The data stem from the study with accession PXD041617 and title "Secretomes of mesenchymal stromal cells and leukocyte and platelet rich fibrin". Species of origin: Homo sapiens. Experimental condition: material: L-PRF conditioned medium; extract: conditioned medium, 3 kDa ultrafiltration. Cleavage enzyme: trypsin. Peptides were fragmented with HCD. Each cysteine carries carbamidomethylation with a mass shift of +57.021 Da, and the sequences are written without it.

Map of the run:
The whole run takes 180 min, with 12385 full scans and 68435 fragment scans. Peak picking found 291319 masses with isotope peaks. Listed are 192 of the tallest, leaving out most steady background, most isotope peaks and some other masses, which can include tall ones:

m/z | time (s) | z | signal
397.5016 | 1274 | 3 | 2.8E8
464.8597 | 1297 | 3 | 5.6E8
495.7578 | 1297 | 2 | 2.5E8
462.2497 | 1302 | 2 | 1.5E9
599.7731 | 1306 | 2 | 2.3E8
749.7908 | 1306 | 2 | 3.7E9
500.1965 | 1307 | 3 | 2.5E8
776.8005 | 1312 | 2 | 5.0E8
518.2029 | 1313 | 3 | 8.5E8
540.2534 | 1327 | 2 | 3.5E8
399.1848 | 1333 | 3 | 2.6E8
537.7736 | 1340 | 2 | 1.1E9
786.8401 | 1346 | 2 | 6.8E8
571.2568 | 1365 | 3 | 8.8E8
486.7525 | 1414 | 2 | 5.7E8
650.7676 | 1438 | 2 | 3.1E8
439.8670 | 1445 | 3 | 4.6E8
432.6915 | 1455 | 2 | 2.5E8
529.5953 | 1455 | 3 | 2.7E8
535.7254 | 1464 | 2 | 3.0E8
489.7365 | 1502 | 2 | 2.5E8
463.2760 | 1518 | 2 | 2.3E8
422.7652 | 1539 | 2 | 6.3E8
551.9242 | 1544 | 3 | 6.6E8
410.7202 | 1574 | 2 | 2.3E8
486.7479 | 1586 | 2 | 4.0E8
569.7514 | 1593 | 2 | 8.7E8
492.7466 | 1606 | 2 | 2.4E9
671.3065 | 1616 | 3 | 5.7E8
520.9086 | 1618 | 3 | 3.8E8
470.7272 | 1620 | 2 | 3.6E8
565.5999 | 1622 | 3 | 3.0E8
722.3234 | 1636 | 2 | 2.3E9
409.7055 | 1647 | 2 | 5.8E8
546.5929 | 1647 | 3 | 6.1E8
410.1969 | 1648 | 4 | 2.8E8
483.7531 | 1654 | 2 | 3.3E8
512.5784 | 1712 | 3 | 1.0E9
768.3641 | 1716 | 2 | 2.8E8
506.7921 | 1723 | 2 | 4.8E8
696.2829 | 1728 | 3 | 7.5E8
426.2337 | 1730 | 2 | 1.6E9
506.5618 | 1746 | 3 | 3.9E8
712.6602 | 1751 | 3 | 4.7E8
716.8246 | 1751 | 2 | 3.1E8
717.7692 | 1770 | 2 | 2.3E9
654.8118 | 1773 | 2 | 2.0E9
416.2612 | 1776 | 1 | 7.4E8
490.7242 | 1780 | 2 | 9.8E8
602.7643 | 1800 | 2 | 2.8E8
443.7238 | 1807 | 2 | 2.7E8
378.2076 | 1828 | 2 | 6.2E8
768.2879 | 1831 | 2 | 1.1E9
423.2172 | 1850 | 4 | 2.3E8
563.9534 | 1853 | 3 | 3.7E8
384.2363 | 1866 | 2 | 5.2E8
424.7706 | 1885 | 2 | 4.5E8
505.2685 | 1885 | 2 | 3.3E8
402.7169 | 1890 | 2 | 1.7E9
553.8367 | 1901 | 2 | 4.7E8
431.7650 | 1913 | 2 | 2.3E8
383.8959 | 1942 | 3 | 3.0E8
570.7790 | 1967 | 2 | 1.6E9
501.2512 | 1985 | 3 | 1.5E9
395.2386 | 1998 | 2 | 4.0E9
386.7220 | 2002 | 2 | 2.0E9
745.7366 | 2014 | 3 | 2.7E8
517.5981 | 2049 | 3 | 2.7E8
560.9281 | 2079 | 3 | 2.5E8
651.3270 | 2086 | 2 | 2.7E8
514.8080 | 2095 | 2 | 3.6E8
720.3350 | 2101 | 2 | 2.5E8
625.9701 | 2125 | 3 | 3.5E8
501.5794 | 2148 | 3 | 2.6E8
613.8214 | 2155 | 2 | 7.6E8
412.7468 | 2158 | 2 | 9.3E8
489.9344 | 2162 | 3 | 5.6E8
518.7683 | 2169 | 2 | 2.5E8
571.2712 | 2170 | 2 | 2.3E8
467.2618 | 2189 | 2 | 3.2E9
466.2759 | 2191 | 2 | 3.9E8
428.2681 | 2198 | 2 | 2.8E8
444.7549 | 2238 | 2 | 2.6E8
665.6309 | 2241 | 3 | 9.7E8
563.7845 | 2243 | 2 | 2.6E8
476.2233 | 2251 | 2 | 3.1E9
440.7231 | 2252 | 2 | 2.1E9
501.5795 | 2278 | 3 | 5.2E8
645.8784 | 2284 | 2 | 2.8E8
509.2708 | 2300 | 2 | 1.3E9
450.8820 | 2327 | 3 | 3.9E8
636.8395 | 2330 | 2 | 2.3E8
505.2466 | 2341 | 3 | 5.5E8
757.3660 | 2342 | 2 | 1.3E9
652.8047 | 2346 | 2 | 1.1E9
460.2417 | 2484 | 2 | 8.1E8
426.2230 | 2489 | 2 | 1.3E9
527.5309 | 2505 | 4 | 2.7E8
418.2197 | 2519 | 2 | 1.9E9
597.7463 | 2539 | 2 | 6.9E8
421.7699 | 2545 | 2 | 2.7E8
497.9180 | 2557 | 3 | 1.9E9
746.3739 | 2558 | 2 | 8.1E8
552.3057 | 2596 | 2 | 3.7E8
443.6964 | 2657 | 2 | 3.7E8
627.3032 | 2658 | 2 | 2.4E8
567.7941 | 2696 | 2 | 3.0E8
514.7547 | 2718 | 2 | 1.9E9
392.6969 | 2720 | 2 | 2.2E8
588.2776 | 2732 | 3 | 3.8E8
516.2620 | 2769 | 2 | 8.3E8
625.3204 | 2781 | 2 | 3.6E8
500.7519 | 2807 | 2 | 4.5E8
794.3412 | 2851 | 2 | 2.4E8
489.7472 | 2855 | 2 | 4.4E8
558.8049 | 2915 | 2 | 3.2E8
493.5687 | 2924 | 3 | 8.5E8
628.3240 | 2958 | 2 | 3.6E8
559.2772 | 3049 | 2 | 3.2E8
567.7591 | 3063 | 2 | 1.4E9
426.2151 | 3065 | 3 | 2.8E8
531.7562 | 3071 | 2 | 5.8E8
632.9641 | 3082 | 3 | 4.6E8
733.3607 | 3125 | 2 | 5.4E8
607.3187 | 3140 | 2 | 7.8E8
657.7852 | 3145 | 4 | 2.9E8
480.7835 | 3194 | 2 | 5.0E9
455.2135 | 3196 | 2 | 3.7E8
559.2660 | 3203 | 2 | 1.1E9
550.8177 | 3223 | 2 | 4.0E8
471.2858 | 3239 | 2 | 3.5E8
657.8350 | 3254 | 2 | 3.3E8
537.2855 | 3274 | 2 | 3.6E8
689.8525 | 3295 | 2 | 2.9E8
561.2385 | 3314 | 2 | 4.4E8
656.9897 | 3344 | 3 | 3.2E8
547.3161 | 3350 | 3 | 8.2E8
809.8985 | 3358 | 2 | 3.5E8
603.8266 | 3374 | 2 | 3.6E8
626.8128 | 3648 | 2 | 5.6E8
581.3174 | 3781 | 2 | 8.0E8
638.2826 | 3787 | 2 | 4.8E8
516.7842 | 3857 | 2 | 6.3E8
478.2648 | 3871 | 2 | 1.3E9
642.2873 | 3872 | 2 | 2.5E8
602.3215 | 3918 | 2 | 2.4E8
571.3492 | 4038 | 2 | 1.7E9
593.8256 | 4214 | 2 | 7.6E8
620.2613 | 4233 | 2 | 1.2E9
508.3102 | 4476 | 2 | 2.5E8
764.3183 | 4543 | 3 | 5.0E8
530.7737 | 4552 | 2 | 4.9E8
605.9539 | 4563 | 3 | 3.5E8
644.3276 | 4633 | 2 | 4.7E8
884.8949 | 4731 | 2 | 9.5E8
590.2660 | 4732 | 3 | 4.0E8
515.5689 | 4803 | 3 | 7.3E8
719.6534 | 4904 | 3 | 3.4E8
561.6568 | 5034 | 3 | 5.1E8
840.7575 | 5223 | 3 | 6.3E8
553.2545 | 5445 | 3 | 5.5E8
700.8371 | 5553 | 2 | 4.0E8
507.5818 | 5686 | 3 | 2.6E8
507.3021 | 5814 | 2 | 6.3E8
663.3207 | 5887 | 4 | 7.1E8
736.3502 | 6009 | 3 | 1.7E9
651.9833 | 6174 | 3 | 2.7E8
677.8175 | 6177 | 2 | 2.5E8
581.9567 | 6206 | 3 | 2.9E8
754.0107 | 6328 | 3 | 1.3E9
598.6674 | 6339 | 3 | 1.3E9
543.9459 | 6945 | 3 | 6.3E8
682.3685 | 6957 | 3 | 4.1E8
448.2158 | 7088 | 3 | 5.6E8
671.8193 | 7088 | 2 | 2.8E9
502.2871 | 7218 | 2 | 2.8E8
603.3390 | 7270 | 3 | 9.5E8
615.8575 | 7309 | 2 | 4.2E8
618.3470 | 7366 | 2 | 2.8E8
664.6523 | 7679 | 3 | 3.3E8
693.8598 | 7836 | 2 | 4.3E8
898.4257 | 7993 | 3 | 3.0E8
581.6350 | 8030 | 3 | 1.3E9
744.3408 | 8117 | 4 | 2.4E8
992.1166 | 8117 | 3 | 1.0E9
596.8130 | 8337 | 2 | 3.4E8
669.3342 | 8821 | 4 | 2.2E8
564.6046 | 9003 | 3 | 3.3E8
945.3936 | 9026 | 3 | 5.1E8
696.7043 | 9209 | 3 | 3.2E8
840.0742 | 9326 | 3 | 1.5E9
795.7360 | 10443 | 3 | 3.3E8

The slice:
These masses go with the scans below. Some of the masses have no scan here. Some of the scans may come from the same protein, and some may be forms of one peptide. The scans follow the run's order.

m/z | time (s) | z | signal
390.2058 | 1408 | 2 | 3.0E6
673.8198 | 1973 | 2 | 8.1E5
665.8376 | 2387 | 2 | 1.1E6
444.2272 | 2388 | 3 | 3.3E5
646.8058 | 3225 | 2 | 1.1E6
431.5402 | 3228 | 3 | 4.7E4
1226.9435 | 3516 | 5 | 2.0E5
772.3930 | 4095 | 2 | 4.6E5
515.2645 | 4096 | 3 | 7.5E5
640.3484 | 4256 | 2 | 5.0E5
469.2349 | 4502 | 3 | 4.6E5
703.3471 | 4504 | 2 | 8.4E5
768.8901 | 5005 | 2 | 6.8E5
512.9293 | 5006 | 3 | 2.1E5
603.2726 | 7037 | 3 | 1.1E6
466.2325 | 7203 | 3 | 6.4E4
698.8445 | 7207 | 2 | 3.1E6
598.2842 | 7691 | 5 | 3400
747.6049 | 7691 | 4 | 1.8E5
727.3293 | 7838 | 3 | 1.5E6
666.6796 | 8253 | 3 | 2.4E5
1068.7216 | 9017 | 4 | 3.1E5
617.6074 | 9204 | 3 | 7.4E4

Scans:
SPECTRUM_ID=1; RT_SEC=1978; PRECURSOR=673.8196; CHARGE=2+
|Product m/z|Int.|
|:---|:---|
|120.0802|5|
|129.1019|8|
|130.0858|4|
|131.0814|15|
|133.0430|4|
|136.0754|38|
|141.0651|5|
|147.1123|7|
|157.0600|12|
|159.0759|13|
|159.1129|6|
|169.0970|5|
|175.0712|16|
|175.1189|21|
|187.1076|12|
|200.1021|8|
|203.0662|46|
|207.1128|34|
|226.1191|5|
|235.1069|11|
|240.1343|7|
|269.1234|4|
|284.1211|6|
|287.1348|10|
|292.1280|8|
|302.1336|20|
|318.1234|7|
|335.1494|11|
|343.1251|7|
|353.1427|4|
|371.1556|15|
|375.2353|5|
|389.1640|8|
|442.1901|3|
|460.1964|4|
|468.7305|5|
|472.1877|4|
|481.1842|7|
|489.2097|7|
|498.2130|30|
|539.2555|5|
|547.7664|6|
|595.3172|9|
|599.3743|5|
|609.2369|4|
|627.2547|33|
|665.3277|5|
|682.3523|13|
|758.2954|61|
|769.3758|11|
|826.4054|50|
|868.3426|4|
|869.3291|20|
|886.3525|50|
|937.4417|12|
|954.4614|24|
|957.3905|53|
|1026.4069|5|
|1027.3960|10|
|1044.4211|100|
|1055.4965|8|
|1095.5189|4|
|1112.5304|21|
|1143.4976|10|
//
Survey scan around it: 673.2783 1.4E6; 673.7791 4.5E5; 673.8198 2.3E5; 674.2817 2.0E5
Assigned peaks: 175.1189 y1 | 375.2353 y3 | 595.3172 y5 | 682.3523 y6 | 769.3758 y7 | 826.4054 y8 | 954.4614 y9 | 1055.4965 y10 | 1112.5304 y11 | 235.1069 b2 | 292.1280 b3 | 665.3277 y6-NH3 | 937.4417 y9-NH3 | 468.7305 y9-H2O++ | 1095.5189 y11-NH3 | 547.7664 y11-H2O++ | 207.1128 a2 | 269.1234 int GTQ-H2O | 287.1348 int GTQ | 136.0754 Imm-Y
Peptide: AYGTQGSSGYSLR (confidence 0.99)
From: Plasma kallikrein (KLKB1, P03952)

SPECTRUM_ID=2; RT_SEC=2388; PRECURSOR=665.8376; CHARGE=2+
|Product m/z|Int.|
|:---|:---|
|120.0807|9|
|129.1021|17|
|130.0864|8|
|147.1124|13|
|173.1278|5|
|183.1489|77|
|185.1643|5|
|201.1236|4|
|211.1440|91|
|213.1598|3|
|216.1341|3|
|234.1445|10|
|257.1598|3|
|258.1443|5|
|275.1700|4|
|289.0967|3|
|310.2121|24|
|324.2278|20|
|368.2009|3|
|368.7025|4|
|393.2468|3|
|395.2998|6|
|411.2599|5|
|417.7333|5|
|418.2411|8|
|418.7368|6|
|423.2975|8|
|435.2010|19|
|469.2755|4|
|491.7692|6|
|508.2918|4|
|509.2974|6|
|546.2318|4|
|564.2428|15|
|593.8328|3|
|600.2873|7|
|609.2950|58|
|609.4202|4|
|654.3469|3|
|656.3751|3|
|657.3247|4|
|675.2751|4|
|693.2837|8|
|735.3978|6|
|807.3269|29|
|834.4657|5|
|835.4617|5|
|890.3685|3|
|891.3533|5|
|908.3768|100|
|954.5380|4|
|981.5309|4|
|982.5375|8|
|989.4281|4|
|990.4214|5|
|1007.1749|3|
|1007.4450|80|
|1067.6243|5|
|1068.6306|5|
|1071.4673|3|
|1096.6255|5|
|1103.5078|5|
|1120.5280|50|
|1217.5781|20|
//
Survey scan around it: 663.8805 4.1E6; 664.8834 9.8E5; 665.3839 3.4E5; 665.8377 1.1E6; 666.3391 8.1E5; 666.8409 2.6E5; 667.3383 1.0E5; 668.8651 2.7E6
Assigned peaks: 147.1124 y1 | 275.1700 y2 | 435.2010 y3 | 564.2428 y4 | 693.2837 y5 | 807.3269 y6 | 908.3768 y7 | 1007.4450 y8 | 1120.5280 y9 | 1217.5781 y10 | 609.2950 y10++ | 211.1440 b2 | 324.2278 b3 | 423.2975 b4 | 129.1021 y1-H2O | 130.0864 y1-NH3 | 257.1598 y2-H2O | 258.1443 y2-NH3 | 546.2318 y4-H2O | 675.2751 y5-H2O | 890.3685 y7-H2O | 891.3533 y7-NH3 | 989.4281 y8-H2O | 990.4214 y8-NH3 | 1103.5078 y9-NH3 | 600.2873 y10-H2O++ | 183.1489 a2 | 395.2998 a4 | 657.3247 precursor-NH3++ | 173.1278 int VT-CO | 185.1643 int LV-CO | 201.1236 int VT | 213.1598 int LV | 289.0967 int CQ | 310.2121 int PLV | 411.2599 int PLVT | 654.3469 int PLVTNE
Peptide: IPLVTNEECQK (confidence 0.99)
From: Plasma kallikrein (KLKB1, P03952) (or a close relative)

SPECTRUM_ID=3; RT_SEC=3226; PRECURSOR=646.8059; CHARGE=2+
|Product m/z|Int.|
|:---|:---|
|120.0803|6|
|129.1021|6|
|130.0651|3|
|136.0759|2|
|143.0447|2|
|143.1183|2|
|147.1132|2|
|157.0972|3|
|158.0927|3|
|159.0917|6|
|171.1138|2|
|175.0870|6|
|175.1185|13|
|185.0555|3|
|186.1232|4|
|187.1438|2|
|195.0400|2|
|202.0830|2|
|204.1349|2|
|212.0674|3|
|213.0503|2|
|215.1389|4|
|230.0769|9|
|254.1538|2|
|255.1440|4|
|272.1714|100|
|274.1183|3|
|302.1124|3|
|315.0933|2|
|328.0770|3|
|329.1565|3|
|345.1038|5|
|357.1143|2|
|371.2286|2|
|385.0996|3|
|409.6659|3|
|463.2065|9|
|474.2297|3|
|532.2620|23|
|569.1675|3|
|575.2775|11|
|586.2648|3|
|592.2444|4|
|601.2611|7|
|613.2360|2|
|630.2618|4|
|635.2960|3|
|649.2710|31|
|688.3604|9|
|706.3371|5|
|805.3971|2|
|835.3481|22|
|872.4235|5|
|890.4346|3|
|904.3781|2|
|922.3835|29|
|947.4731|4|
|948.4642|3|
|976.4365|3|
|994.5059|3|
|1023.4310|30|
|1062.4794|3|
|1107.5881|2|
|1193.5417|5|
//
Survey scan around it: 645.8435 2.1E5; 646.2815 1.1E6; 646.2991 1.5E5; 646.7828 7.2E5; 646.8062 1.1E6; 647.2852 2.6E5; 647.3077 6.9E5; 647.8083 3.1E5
Assigned peaks: 175.1185 y1 | 463.2065 y4 | 592.2444 y5 | 649.2710 y6 | 835.3481 y7 | 922.3835 y8 | 1023.4310 y9 | 1193.5417 y11 | 157.0972 b2 | 371.2286 b4 | 158.0927 y1-NH3 | 409.6659 y7-NH3++ | 904.3781 y8-H2O | 129.1021 a2 | 159.0917 Imm-W
Peptide: VGITSWGEGCAR (confidence 0.99)
From: Plasma kallikrein (KLKB1, P03952)

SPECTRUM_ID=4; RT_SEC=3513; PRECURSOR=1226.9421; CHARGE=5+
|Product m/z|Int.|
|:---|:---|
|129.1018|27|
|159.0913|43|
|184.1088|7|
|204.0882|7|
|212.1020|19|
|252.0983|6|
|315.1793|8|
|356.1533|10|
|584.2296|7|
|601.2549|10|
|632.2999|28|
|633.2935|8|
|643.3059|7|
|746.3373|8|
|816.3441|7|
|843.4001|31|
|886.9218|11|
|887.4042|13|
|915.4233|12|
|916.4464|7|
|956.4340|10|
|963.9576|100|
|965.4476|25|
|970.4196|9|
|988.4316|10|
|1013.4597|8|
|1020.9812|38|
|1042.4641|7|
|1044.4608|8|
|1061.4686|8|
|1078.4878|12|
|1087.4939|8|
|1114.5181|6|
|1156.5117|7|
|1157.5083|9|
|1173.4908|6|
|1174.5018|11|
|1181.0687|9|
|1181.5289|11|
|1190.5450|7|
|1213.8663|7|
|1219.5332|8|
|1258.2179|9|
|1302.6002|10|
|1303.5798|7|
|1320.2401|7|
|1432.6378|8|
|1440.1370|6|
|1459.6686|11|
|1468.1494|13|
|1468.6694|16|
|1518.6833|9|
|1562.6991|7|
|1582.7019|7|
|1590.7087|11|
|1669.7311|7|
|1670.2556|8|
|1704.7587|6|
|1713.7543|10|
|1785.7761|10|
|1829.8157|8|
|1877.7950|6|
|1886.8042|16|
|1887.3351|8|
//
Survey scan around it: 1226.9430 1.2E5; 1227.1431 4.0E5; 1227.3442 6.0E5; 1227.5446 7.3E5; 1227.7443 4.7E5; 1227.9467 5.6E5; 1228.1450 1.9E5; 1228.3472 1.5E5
Assigned peaks: no ion series assigned
Peptide: no peptide assigned

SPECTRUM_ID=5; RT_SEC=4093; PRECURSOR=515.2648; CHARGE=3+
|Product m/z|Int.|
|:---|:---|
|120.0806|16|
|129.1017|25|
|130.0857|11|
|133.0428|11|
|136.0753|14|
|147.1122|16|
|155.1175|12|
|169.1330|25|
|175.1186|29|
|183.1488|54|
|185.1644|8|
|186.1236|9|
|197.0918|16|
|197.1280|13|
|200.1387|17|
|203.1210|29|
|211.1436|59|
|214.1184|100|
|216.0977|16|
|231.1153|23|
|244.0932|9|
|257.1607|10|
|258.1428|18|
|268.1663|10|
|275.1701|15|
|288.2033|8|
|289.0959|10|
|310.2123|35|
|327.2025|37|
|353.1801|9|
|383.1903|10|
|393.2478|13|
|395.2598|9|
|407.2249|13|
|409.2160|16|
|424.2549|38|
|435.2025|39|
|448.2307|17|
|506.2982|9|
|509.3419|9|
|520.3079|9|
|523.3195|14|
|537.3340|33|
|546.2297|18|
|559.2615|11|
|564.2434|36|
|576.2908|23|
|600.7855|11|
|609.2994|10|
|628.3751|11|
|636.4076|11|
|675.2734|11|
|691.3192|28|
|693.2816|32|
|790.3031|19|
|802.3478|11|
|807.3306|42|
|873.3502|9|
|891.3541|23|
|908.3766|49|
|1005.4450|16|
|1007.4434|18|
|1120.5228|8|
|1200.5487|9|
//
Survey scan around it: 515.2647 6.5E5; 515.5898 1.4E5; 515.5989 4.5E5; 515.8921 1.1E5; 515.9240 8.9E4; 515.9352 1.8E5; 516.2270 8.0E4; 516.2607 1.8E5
Against scan 2, this peptide measures about 213.11 Da heavier. Shared peaks include scan 2's y3, y4, y5, y6, y7, y8, y9 and y10++. Shifted by that mass: that scan's b2 to 424.2549 (b4 here), b3 to 537.3340 (b5 here), b4 to 636.4076 (b6 here).
Assigned peaks: 147.1122 y1 | 275.1701 y2 | 435.2025 y3 | 564.2434 y4 | 693.2816 y5 | 807.3306 y6 | 908.3766 y7 | 1007.4434 y8 | 1120.5228 y9 | 609.2994 y10++ | 214.1184 b2 | 327.2025 b3 | 424.2549 b4 | 537.3340 b5 | 636.4076 b6 | 129.1017 y1-H2O | 130.0857 y1-NH3 | 257.1607 y2-H2O | 258.1428 y2-NH3 | 546.2297 y4-H2O | 675.2734 y5-H2O | 790.3031 y6-NH3 | 891.3541 y7-NH3 | 1200.5487 y10-NH3 | 600.7855 y10-NH3++ | 197.0918 b2-NH3 | 407.2249 b4-NH3 | 520.3079 b5-NH3 | 186.1236 a2 | 509.3419 a5 | 183.1488 int IP-CO | 211.1436 int IP | 216.0977 int TN | 244.0932 int NE | 289.0959 int CQ | 310.2123 int PLV | 133.0428 Imm-C(cam)
Peptide: VNIPLVTNEECQK (confidence 0.99)
From: Plasma kallikrein (KLKB1, P03952)

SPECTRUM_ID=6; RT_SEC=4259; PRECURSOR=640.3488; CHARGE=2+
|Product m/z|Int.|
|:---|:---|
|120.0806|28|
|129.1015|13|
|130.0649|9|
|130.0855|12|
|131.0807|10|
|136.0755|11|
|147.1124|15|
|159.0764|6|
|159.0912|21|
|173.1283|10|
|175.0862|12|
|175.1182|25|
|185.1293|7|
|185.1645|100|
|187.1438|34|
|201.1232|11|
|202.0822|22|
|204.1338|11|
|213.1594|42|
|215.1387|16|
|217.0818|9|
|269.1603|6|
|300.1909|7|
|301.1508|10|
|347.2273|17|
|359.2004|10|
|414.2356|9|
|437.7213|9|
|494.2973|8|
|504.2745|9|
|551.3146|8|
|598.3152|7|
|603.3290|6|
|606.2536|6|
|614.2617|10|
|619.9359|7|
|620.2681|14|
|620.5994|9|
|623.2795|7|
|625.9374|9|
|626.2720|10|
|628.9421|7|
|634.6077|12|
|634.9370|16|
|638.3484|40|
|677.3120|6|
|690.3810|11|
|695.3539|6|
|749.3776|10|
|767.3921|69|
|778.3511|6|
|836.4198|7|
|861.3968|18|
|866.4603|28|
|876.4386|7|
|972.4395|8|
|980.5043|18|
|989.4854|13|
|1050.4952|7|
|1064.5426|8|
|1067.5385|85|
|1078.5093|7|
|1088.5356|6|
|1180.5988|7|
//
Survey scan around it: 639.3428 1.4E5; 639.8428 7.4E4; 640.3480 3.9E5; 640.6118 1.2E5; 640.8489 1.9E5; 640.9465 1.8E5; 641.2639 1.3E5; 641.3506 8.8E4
Assigned peaks: 147.1124 y1 | 347.2273 y3 | 494.2973 y4 | 551.3146 y5 | 638.3484 y6 | 767.3921 y7 | 866.4603 y8 | 980.5043 y9 | 1067.5385 y10 | 213.1594 b2 | 300.1909 b3 | 414.2356 b4 | 129.1015 y1-H2O | 130.0855 y1-NH3 | 749.3776 y7-H2O | 185.1645 a2 | 173.1283 int LS-CO | 201.1232 int LS | 202.0822 int SN | 217.0818 int ES | 301.1508 int SNV | 120.0806 Imm-F
Peptide: VLSNVESGFSLK (confidence 0.99)
From: Plasma kallikrein (KLKB1, P03952)

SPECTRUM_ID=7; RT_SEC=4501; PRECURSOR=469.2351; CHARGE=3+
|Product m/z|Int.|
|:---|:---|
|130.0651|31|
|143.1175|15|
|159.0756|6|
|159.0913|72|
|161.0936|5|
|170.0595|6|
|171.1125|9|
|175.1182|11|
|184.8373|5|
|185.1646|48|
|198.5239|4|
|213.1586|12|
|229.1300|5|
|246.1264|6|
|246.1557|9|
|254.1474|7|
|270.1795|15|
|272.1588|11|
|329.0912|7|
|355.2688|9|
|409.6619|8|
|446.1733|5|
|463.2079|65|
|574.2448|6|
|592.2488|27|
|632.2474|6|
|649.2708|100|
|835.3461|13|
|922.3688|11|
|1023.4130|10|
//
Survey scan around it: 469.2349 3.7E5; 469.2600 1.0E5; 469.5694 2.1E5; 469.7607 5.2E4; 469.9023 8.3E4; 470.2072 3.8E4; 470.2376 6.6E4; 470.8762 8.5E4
Compared with scan 3, the neutral mass is about 113.09 Da heavier. Shared peaks include scan 3's y1, y4, y5, y6, y7, y8 and y9. Shifted by that mass: that scan's b2 to 270.1795 (b3 here).
Assigned peaks: 175.1182 y1 | 246.1557 y2 | 463.2079 y4 | 592.2488 y5 | 649.2708 y6 | 835.3461 y7 | 922.3688 y8 | 1023.4130 y9 | 213.1586 b2 | 270.1795 b3 | 229.1300 y2-NH3 | 446.1733 y4-NH3 | 574.2448 y5-H2O | 632.2474 y6-NH3 | 409.6619 y7-NH3++ | 185.1646 a2 | 143.1175 int GI-CO | 171.1125 int GI | 254.1474 int GIT-H2O | 272.1588 int GIT | 159.0913 Imm-W
Peptide: LVGITSWGEGCAR (confidence 0.99)
From: Plasma kallikrein (KLKB1, P03952)

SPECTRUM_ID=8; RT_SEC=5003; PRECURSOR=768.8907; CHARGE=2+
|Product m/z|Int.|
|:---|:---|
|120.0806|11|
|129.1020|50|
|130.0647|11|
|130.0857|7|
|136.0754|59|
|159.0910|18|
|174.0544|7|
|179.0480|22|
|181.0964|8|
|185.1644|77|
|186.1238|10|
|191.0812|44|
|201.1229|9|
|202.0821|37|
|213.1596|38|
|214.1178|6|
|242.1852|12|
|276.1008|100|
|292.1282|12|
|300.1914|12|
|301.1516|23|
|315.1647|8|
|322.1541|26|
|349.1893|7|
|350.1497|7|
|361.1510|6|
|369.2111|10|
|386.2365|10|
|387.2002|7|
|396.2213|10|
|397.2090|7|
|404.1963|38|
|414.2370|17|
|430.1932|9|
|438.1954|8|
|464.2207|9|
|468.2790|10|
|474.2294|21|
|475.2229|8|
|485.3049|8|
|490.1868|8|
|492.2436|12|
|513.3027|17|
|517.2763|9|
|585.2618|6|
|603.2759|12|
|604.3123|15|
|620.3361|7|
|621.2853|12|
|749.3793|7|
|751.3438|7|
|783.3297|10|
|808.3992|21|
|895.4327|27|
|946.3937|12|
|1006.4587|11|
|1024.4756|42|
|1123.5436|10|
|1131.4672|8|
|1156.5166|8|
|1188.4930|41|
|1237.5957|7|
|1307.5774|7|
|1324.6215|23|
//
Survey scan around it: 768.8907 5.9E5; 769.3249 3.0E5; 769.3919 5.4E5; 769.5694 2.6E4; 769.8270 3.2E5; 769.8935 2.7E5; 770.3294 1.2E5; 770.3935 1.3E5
Against scan 6, this peptide measures about 257.08 Da heavier. Recurring here: scan 6's b2, b3 and b4. Shifted by that mass: scan 6's y1 to 404.1963 (y3 here), y3 to 604.3123 (y5 here), y5 to 808.3992 (y7 here), y6 to 895.4327 (y8 here), y7 to 1024.4756 (y9 here).
Assigned peaks: 179.0480 y1 | 276.1008 y2 | 404.1963 y3 | 517.2763 y4 | 604.3123 y5 | 808.3992 y7 | 895.4327 y8 | 1024.4756 y9 | 1123.5436 y10 | 1237.5957 y11 | 1324.6215 y12 | 213.1596 b2 | 300.1914 b3 | 414.2370 b4 | 513.3027 b5 | 1006.4587 y9-H2O | 396.2213 b4-H2O | 397.2090 b4-NH3 | 185.1644 a2 | 386.2365 a4 | 485.3049 a5 | 186.1238 int NV-CO | 201.1229 int LS | 202.0821 int SN | 214.1178 int NV | 242.1852 int LK | 292.1282 int SGF | 301.1516 int SNV | 315.1647 int LSN | 430.1932 int SNVE | 120.0806 Imm-F
Peptide: VLSNVESGFSLKPC (confidence 0.99)
From: Plasma kallikrein (KLKB1, P03952)

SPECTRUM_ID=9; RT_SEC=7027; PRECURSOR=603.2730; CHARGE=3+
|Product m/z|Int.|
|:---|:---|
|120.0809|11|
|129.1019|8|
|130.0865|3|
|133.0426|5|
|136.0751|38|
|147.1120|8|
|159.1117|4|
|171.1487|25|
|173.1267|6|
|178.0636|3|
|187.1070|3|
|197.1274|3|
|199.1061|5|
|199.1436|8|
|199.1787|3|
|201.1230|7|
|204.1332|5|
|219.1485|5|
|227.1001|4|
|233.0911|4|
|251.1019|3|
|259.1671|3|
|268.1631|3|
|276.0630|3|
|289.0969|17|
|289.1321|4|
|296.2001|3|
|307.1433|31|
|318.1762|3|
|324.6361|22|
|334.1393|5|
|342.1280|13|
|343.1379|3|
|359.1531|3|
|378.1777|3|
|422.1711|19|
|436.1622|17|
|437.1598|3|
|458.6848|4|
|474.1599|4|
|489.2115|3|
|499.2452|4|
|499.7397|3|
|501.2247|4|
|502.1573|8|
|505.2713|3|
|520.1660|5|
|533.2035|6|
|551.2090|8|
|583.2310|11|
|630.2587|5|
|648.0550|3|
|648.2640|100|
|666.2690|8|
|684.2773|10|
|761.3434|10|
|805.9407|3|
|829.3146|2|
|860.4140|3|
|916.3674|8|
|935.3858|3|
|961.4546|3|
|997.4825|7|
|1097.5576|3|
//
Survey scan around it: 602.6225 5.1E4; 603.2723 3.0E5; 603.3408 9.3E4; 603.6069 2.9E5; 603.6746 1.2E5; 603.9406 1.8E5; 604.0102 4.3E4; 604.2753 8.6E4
Assigned peaks: 147.1120 y1 | 307.1433 y2 | 422.1711 y3 | 551.2090 y4 | 648.2640 y5 | 324.6361 y5++ | 761.3434 y6 | 961.4546 y8 | 289.0969 b2 | 436.1622 b3 | 583.2310 b4 | 684.2773 b5 | 129.1019 y1-H2O | 130.0865 y1-NH3 | 289.1321 y2-H2O | 533.2035 y4-H2O | 630.2587 y5-H2O | 666.2690 b5-H2O | 916.3674 b7-H2O | 133.0426 a1 | 173.1267 int SL-CO | 199.1061 int PE-CO | 201.1230 int SL | 227.1001 int PE | 233.0911 int YS-H2O | 251.1019 int YS | 276.0630 int DC | 342.1280 int PED | 502.1573 int PEDC | 120.0809 Imm-F | 136.0751 Imm-Y
Peptide: CQFFTYSLLPEDCK (confidence 0.99)
From: Plasma kallikrein (KLKB1, P03952)

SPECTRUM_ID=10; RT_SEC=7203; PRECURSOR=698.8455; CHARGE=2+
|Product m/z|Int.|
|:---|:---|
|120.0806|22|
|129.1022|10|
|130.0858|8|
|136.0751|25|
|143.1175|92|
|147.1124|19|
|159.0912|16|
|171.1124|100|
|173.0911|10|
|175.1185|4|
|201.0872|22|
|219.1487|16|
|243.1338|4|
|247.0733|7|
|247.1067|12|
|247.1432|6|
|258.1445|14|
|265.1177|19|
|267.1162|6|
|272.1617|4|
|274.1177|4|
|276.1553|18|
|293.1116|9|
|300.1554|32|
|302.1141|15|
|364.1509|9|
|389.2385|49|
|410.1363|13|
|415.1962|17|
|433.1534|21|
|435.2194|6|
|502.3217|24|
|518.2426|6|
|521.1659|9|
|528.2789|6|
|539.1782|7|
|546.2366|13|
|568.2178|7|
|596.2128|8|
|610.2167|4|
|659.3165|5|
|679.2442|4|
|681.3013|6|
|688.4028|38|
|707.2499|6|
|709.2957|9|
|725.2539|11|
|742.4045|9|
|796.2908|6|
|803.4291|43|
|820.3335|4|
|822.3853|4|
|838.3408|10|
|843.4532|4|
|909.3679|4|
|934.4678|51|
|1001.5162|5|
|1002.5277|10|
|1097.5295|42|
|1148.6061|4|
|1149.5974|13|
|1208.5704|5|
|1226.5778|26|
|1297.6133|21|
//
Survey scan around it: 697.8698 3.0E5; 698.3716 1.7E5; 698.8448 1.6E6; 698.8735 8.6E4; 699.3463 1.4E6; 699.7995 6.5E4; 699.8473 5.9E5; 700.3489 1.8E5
Assigned peaks: 147.1124 y1 | 276.1553 y2 | 389.2385 y3 | 502.3217 y4 | 688.4028 y5 | 803.4291 y6 | 934.4678 y7 | 1097.5295 y8 | 1226.5778 y9 | 1297.6133 y10 | 171.1124 b2 | 300.1554 b3 | 129.1022 y1-H2O | 130.0858 y1-NH3 | 258.1445 y2-H2O | 1208.5704 y9-H2O | 143.1175 a2 | 272.1617 a3 | 173.0911 int AE-CO | 201.0872 int AE | 243.1338 int LE | 247.0733 int MD | 265.1177 int EY-CO | 274.1177 int DW-CO | 293.1116 int EY | 302.1141 int DW | 364.1509 int AEY | 410.1363 int YMD | 415.1962 int DWI | 433.1534 int MDW | 528.2789 int DWIL | 539.1782 int EYMD | 546.2366 int MDWI | 596.2128 int YMDW | 136.0751 Imm-Y | 159.0912 Imm-W
Peptide: VAEYMDWILEK (confidence 0.99)
From: Plasma kallikrein (KLKB1, P03952)

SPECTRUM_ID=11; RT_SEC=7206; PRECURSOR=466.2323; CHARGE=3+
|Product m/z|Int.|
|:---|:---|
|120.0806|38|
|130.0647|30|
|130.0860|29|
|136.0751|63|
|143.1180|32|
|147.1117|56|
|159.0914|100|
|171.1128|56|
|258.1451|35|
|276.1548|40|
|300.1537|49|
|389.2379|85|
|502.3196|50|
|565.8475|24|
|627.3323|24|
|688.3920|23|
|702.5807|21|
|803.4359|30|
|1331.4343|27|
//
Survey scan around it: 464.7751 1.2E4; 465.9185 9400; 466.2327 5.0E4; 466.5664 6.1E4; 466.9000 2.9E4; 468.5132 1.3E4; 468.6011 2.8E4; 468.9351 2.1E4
The same neutral mass as scan 10, at another charge and at about the same time. Shared peaks include that scan's b2, b3, y1, y2, y3, y4, y5 and y6.
Assigned peaks: 147.1117 y1 | 276.1548 y2 | 389.2379 y3 | 502.3196 y4 | 688.3920 y5 | 803.4359 y6 | 171.1128 b2 | 300.1537 b3 | 130.0860 y1-NH3 | 258.1451 y2-H2O | 143.1180 a2 | 136.0751 Imm-Y | 159.0914 Imm-W
Peptide: VAEYMDWILEK (confidence 0.99)
From: Plasma kallikrein (KLKB1, P03952)

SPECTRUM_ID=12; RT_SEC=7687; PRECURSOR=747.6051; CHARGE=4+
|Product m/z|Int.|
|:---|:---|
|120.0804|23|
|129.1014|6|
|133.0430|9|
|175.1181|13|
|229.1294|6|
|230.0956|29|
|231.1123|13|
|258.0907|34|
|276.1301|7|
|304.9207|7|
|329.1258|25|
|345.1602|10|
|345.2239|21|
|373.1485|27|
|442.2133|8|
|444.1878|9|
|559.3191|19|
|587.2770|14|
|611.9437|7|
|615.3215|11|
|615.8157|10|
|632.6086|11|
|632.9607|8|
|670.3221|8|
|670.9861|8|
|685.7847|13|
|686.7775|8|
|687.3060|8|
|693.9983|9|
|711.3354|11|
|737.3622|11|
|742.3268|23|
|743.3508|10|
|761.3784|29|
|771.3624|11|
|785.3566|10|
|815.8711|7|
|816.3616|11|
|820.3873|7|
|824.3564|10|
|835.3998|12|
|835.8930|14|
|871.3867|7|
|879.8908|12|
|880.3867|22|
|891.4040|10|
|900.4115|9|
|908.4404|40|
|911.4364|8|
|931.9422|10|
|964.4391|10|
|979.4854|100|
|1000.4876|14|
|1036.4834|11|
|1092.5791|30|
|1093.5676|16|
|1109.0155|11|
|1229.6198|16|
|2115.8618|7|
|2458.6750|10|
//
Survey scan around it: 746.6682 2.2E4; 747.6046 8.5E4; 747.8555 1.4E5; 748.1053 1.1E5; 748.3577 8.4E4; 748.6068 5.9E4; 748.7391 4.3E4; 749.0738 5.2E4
Assigned peaks: 175.1181 y1 | 345.2239 y3 | 559.3191 y5 | 761.3784 y7 | 908.4404 y8 | 979.4854 y9 | 1092.5791 y10 | 1229.6198 y11 | 615.3215 y11++ | 1000.4876 y17++ | 1109.0155 y19++ | 820.3873 y21+++ | 258.0907 b2 | 329.1258 b3 | 442.2133 b4 | 771.3624 b7 | 685.7847 b12++ | 742.3268 b13++ | 815.8711 b14++ | 879.8908 b15++ | 632.6086 b16+++ | 670.3221 b17+++ | 693.9983 b18+++ | 229.1294 y2-NH3 | 891.4040 y8-NH3 | 871.3867 b15-NH3++ | 230.0956 a2 | 743.3508 precursor-NH3++++ | 345.1602 int CAL | 120.0804 Imm-F | 133.0430 Imm-C(cam) | 880.3867 b15++ isotope
Peptide: PCALSEIGCHMNIFQHLAFSDVDVAR (confidence 0.99)
From: Plasma kallikrein (KLKB1, P03952)

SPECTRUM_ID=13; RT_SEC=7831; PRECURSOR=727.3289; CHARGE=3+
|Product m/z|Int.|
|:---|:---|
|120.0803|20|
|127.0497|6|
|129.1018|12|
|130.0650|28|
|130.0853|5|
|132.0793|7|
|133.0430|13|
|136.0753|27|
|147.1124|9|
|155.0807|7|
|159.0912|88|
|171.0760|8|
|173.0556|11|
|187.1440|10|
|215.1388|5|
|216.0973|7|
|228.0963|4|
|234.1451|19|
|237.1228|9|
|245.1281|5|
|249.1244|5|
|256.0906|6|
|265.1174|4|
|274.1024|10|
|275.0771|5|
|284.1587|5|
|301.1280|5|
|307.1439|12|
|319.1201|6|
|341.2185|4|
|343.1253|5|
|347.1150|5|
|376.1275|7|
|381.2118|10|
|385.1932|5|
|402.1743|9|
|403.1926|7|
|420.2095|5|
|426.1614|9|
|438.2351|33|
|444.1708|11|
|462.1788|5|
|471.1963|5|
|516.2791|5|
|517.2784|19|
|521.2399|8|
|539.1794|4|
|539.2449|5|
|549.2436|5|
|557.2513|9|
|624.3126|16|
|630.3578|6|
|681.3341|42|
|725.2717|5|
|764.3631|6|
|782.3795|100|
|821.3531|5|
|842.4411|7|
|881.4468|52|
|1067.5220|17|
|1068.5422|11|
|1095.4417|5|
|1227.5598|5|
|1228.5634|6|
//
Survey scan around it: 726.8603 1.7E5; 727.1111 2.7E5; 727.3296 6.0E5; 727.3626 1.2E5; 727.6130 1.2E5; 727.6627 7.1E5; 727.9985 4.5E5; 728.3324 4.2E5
Assigned peaks: 147.1124 y1 | 234.1451 y2 | 381.2118 y3 | 438.2351 y4 | 624.3126 y5 | 681.3341 y6 | 782.3795 y7 | 881.4468 y8 | 1067.5220 y9 | 1227.5598 y10 | 173.0556 b2 | 274.1024 b3 | 462.1788 b5 | 129.1018 y1-H2O | 130.0853 y1-NH3 | 764.3631 y7-H2O | 256.0906 b3-H2O | 343.1253 b4-H2O | 444.1708 b5-H2O | 557.2513 b6-H2O | 1095.4417 b10-H2O | 187.1440 int TI-CO | 215.1388 int TI | 216.0973 int TN | 237.1228 int YT-CO | 265.1174 int YT | 301.1280 int GWG | 319.1201 int CW-CO | 347.1150 int CW | 376.1275 int TNC | 402.1743 int TGWG | 120.0803 Imm-F | 133.0430 Imm-C(cam) | 136.0753 Imm-Y | 159.0912 Imm-W | 1228.5634 y10 isotope
Peptide: GDTSTIYTNCWVTGWGFSK (confidence 0.99)
From: Plasma kallikrein (KLKB1, P03952)

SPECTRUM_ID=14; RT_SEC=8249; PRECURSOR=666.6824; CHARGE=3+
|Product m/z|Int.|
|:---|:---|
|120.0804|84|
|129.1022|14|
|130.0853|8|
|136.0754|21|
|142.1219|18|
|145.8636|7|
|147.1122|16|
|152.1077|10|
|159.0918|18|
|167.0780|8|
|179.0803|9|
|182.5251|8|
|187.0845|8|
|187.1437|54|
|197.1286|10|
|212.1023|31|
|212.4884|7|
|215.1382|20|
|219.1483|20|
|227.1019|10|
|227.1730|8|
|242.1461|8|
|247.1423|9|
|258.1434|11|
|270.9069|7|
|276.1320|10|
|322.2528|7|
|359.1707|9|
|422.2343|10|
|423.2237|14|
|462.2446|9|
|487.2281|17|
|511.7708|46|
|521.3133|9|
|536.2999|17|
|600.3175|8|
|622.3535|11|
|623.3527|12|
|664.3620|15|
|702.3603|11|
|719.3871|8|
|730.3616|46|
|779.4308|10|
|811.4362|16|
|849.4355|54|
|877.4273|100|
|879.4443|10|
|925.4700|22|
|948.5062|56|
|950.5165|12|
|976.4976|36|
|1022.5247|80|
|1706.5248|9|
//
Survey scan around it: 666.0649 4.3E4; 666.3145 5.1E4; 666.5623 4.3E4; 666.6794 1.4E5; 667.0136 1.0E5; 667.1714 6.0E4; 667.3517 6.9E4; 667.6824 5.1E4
Assigned peaks: 147.1122 y1 | 423.2237 y3 | 536.2999 y4 | 664.3620 y5 | 811.4362 y6 | 925.4700 y7 | 1022.5247 y8 | 511.7708 y8++ | 462.2446 b3 | 730.3616 b7 | 877.4273 b8 | 976.4976 b9 | 129.1022 y1-H2O | 130.0853 y1-NH3 | 258.1434 y2-H2O | 179.0803 a1 | 849.4355 a8 | 948.5062 a9 | 197.1286 int VP | 212.1023 int PN | 219.1483 int FV-CO | 247.1423 int FV | 276.1320 int FQ | 359.1707 int PNF | 487.2281 int PNFQ | 120.0804 Imm-F | 136.0754 Imm-Y
Peptide: (carb)-YVRPGGGFVPNFQLFEK (confidence 0.80)
From: Glutathione peroxidase 3 (GPX3, P22352), if the peptide is right

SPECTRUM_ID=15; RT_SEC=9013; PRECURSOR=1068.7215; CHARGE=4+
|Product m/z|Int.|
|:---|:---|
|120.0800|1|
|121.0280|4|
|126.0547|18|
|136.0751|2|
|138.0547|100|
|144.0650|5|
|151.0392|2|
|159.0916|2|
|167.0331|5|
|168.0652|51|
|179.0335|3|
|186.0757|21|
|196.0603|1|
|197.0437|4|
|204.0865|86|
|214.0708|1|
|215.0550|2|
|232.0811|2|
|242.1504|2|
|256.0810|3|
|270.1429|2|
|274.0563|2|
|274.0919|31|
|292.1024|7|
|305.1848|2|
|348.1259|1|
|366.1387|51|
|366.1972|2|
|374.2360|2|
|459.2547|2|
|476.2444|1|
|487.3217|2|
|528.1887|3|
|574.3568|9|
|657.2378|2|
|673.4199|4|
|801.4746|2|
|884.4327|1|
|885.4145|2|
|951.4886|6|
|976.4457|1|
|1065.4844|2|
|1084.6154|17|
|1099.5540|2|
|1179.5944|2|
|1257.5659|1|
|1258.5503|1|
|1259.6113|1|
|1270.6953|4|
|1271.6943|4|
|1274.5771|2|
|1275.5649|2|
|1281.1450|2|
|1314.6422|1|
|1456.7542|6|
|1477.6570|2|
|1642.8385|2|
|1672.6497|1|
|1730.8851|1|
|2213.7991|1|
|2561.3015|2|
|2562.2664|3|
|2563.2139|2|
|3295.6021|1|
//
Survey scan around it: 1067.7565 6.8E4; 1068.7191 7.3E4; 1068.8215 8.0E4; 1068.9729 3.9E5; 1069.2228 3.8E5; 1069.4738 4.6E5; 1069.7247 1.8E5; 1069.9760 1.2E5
Assigned peaks: 374.2360 y3 | 487.3217 y4 | 574.3568 y5 | 673.4199 y6 | 801.4746 y7 | 1084.6154 y9 | 1270.6953 y10 | 1456.7542 y12 | 1642.8385 y13 | 1274.5771 b12 | 884.4327 b9-H2O | 885.4145 b9-NH3 | 1257.5659 b12-NH3 | 138.0547 oxonium HexNAc fragment | 144.0650 oxonium HexNAc fragment | 168.0652 oxonium HexNAc-2H2O | 186.0757 oxonium HexNAc-H2O | 204.0865 oxonium HexNAc | 274.0919 oxonium NeuAc-H2O | 292.1024 oxonium NeuAc | 366.1387 oxonium HexHexNAc | 528.1887 oxonium Hex2HexNAc | 657.2378 oxonium HexHexNAcNeuAc | 1179.5944 Y0++ | 1281.1450 Y1++ | 2561.3015 Y1 | 242.1504 int LQ | 159.0916 Imm-W | 1271.6943 y10 isotope
Peptide: IVGGTN(HexNAc4Hex5NeuAc1)SSWGEWPWQVSLQVK (confidence 0.90)
From: Plasma kallikrein (KLKB1, P03952)

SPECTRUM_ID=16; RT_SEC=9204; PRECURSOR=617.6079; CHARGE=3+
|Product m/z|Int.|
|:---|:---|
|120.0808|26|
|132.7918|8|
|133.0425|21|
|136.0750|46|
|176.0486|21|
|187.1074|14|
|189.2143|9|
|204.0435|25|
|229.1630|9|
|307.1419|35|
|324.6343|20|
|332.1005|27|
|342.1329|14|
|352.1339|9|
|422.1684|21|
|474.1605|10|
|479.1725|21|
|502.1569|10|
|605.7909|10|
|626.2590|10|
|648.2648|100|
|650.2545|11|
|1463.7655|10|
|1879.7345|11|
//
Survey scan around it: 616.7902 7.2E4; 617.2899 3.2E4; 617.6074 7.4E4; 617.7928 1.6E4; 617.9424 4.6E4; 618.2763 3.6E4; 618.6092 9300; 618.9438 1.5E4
Assigned peaks: 307.1419 y2 | 422.1684 y3 | 648.2648 y5 | 324.6343 y5++ | 204.0435 b1 | 332.1005 b2 | 479.1725 b3 | 176.0486 a1 | 502.1569 int PEDC | 120.0808 Imm-F | 133.0425 Imm-C(cam) | 136.0750 Imm-Y
Peptide: (carb)-CQFFTYSLLPEDCK (confidence 0.40)
From: Plasma kallikrein (KLKB1, P03952), if the peptide is right

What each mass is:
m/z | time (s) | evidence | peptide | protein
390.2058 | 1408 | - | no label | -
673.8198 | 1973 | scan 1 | AYGTQGSSGYSLR | KLKB1
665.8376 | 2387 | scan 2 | IPLVTNEECQK | KLKB1 (or a close relative)
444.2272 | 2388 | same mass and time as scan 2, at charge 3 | IPLVTNEECQK | KLKB1 (or a close relative)
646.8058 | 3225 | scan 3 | VGITSWGEGCAR | KLKB1
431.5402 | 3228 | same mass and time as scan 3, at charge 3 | VGITSWGEGCAR | KLKB1
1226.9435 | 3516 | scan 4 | no label | -
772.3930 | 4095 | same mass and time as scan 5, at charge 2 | VNIPLVTNEECQK | KLKB1
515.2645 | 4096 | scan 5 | VNIPLVTNEECQK | KLKB1
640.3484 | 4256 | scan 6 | VLSNVESGFSLK | KLKB1
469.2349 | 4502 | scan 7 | LVGITSWGEGCAR | KLKB1
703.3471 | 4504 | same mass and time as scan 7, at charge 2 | LVGITSWGEGCAR | KLKB1
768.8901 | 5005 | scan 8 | VLSNVESGFSLKPC | KLKB1
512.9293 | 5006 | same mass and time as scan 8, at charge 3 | VLSNVESGFSLKPC | KLKB1
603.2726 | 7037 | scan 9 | CQFFTYSLLPEDCK | KLKB1
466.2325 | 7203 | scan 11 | VAEYMDWILEK | KLKB1
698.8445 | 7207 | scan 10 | VAEYMDWILEK | KLKB1
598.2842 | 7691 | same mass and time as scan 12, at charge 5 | PCALSEIGCHMNIFQHLAFSDVDVAR | KLKB1
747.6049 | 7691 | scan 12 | PCALSEIGCHMNIFQHLAFSDVDVAR | KLKB1
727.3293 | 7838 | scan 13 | GDTSTIYTNCWVTGWGFSK | KLKB1
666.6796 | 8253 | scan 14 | (carb)-YVRPGGGFVPNFQLFEK (uncertain) | GPX3, if the peptide is right
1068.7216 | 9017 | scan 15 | IVGGTN(HexNAc4Hex5NeuAc1)SSWGEWPWQVSLQVK | KLKB1
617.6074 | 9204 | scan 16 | (carb)-CQFFTYSLLPEDCK (only a guess) | KLKB1, if the peptide is right

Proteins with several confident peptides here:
- Scans 1, 2, 3, 5, 6, 7, 8, 9, 10, 11, 12, 13 and 15: 12 peptides of Plasma kallikrein (KLKB1, P03952). These scans cover residues 181-218, 328-341, 361-373, 391-411, 508-526, 538-550, 592-604 and 614-624 of its 638 residues. 1 of the peptides could also come from a close relative. Scan 16 may belong here too.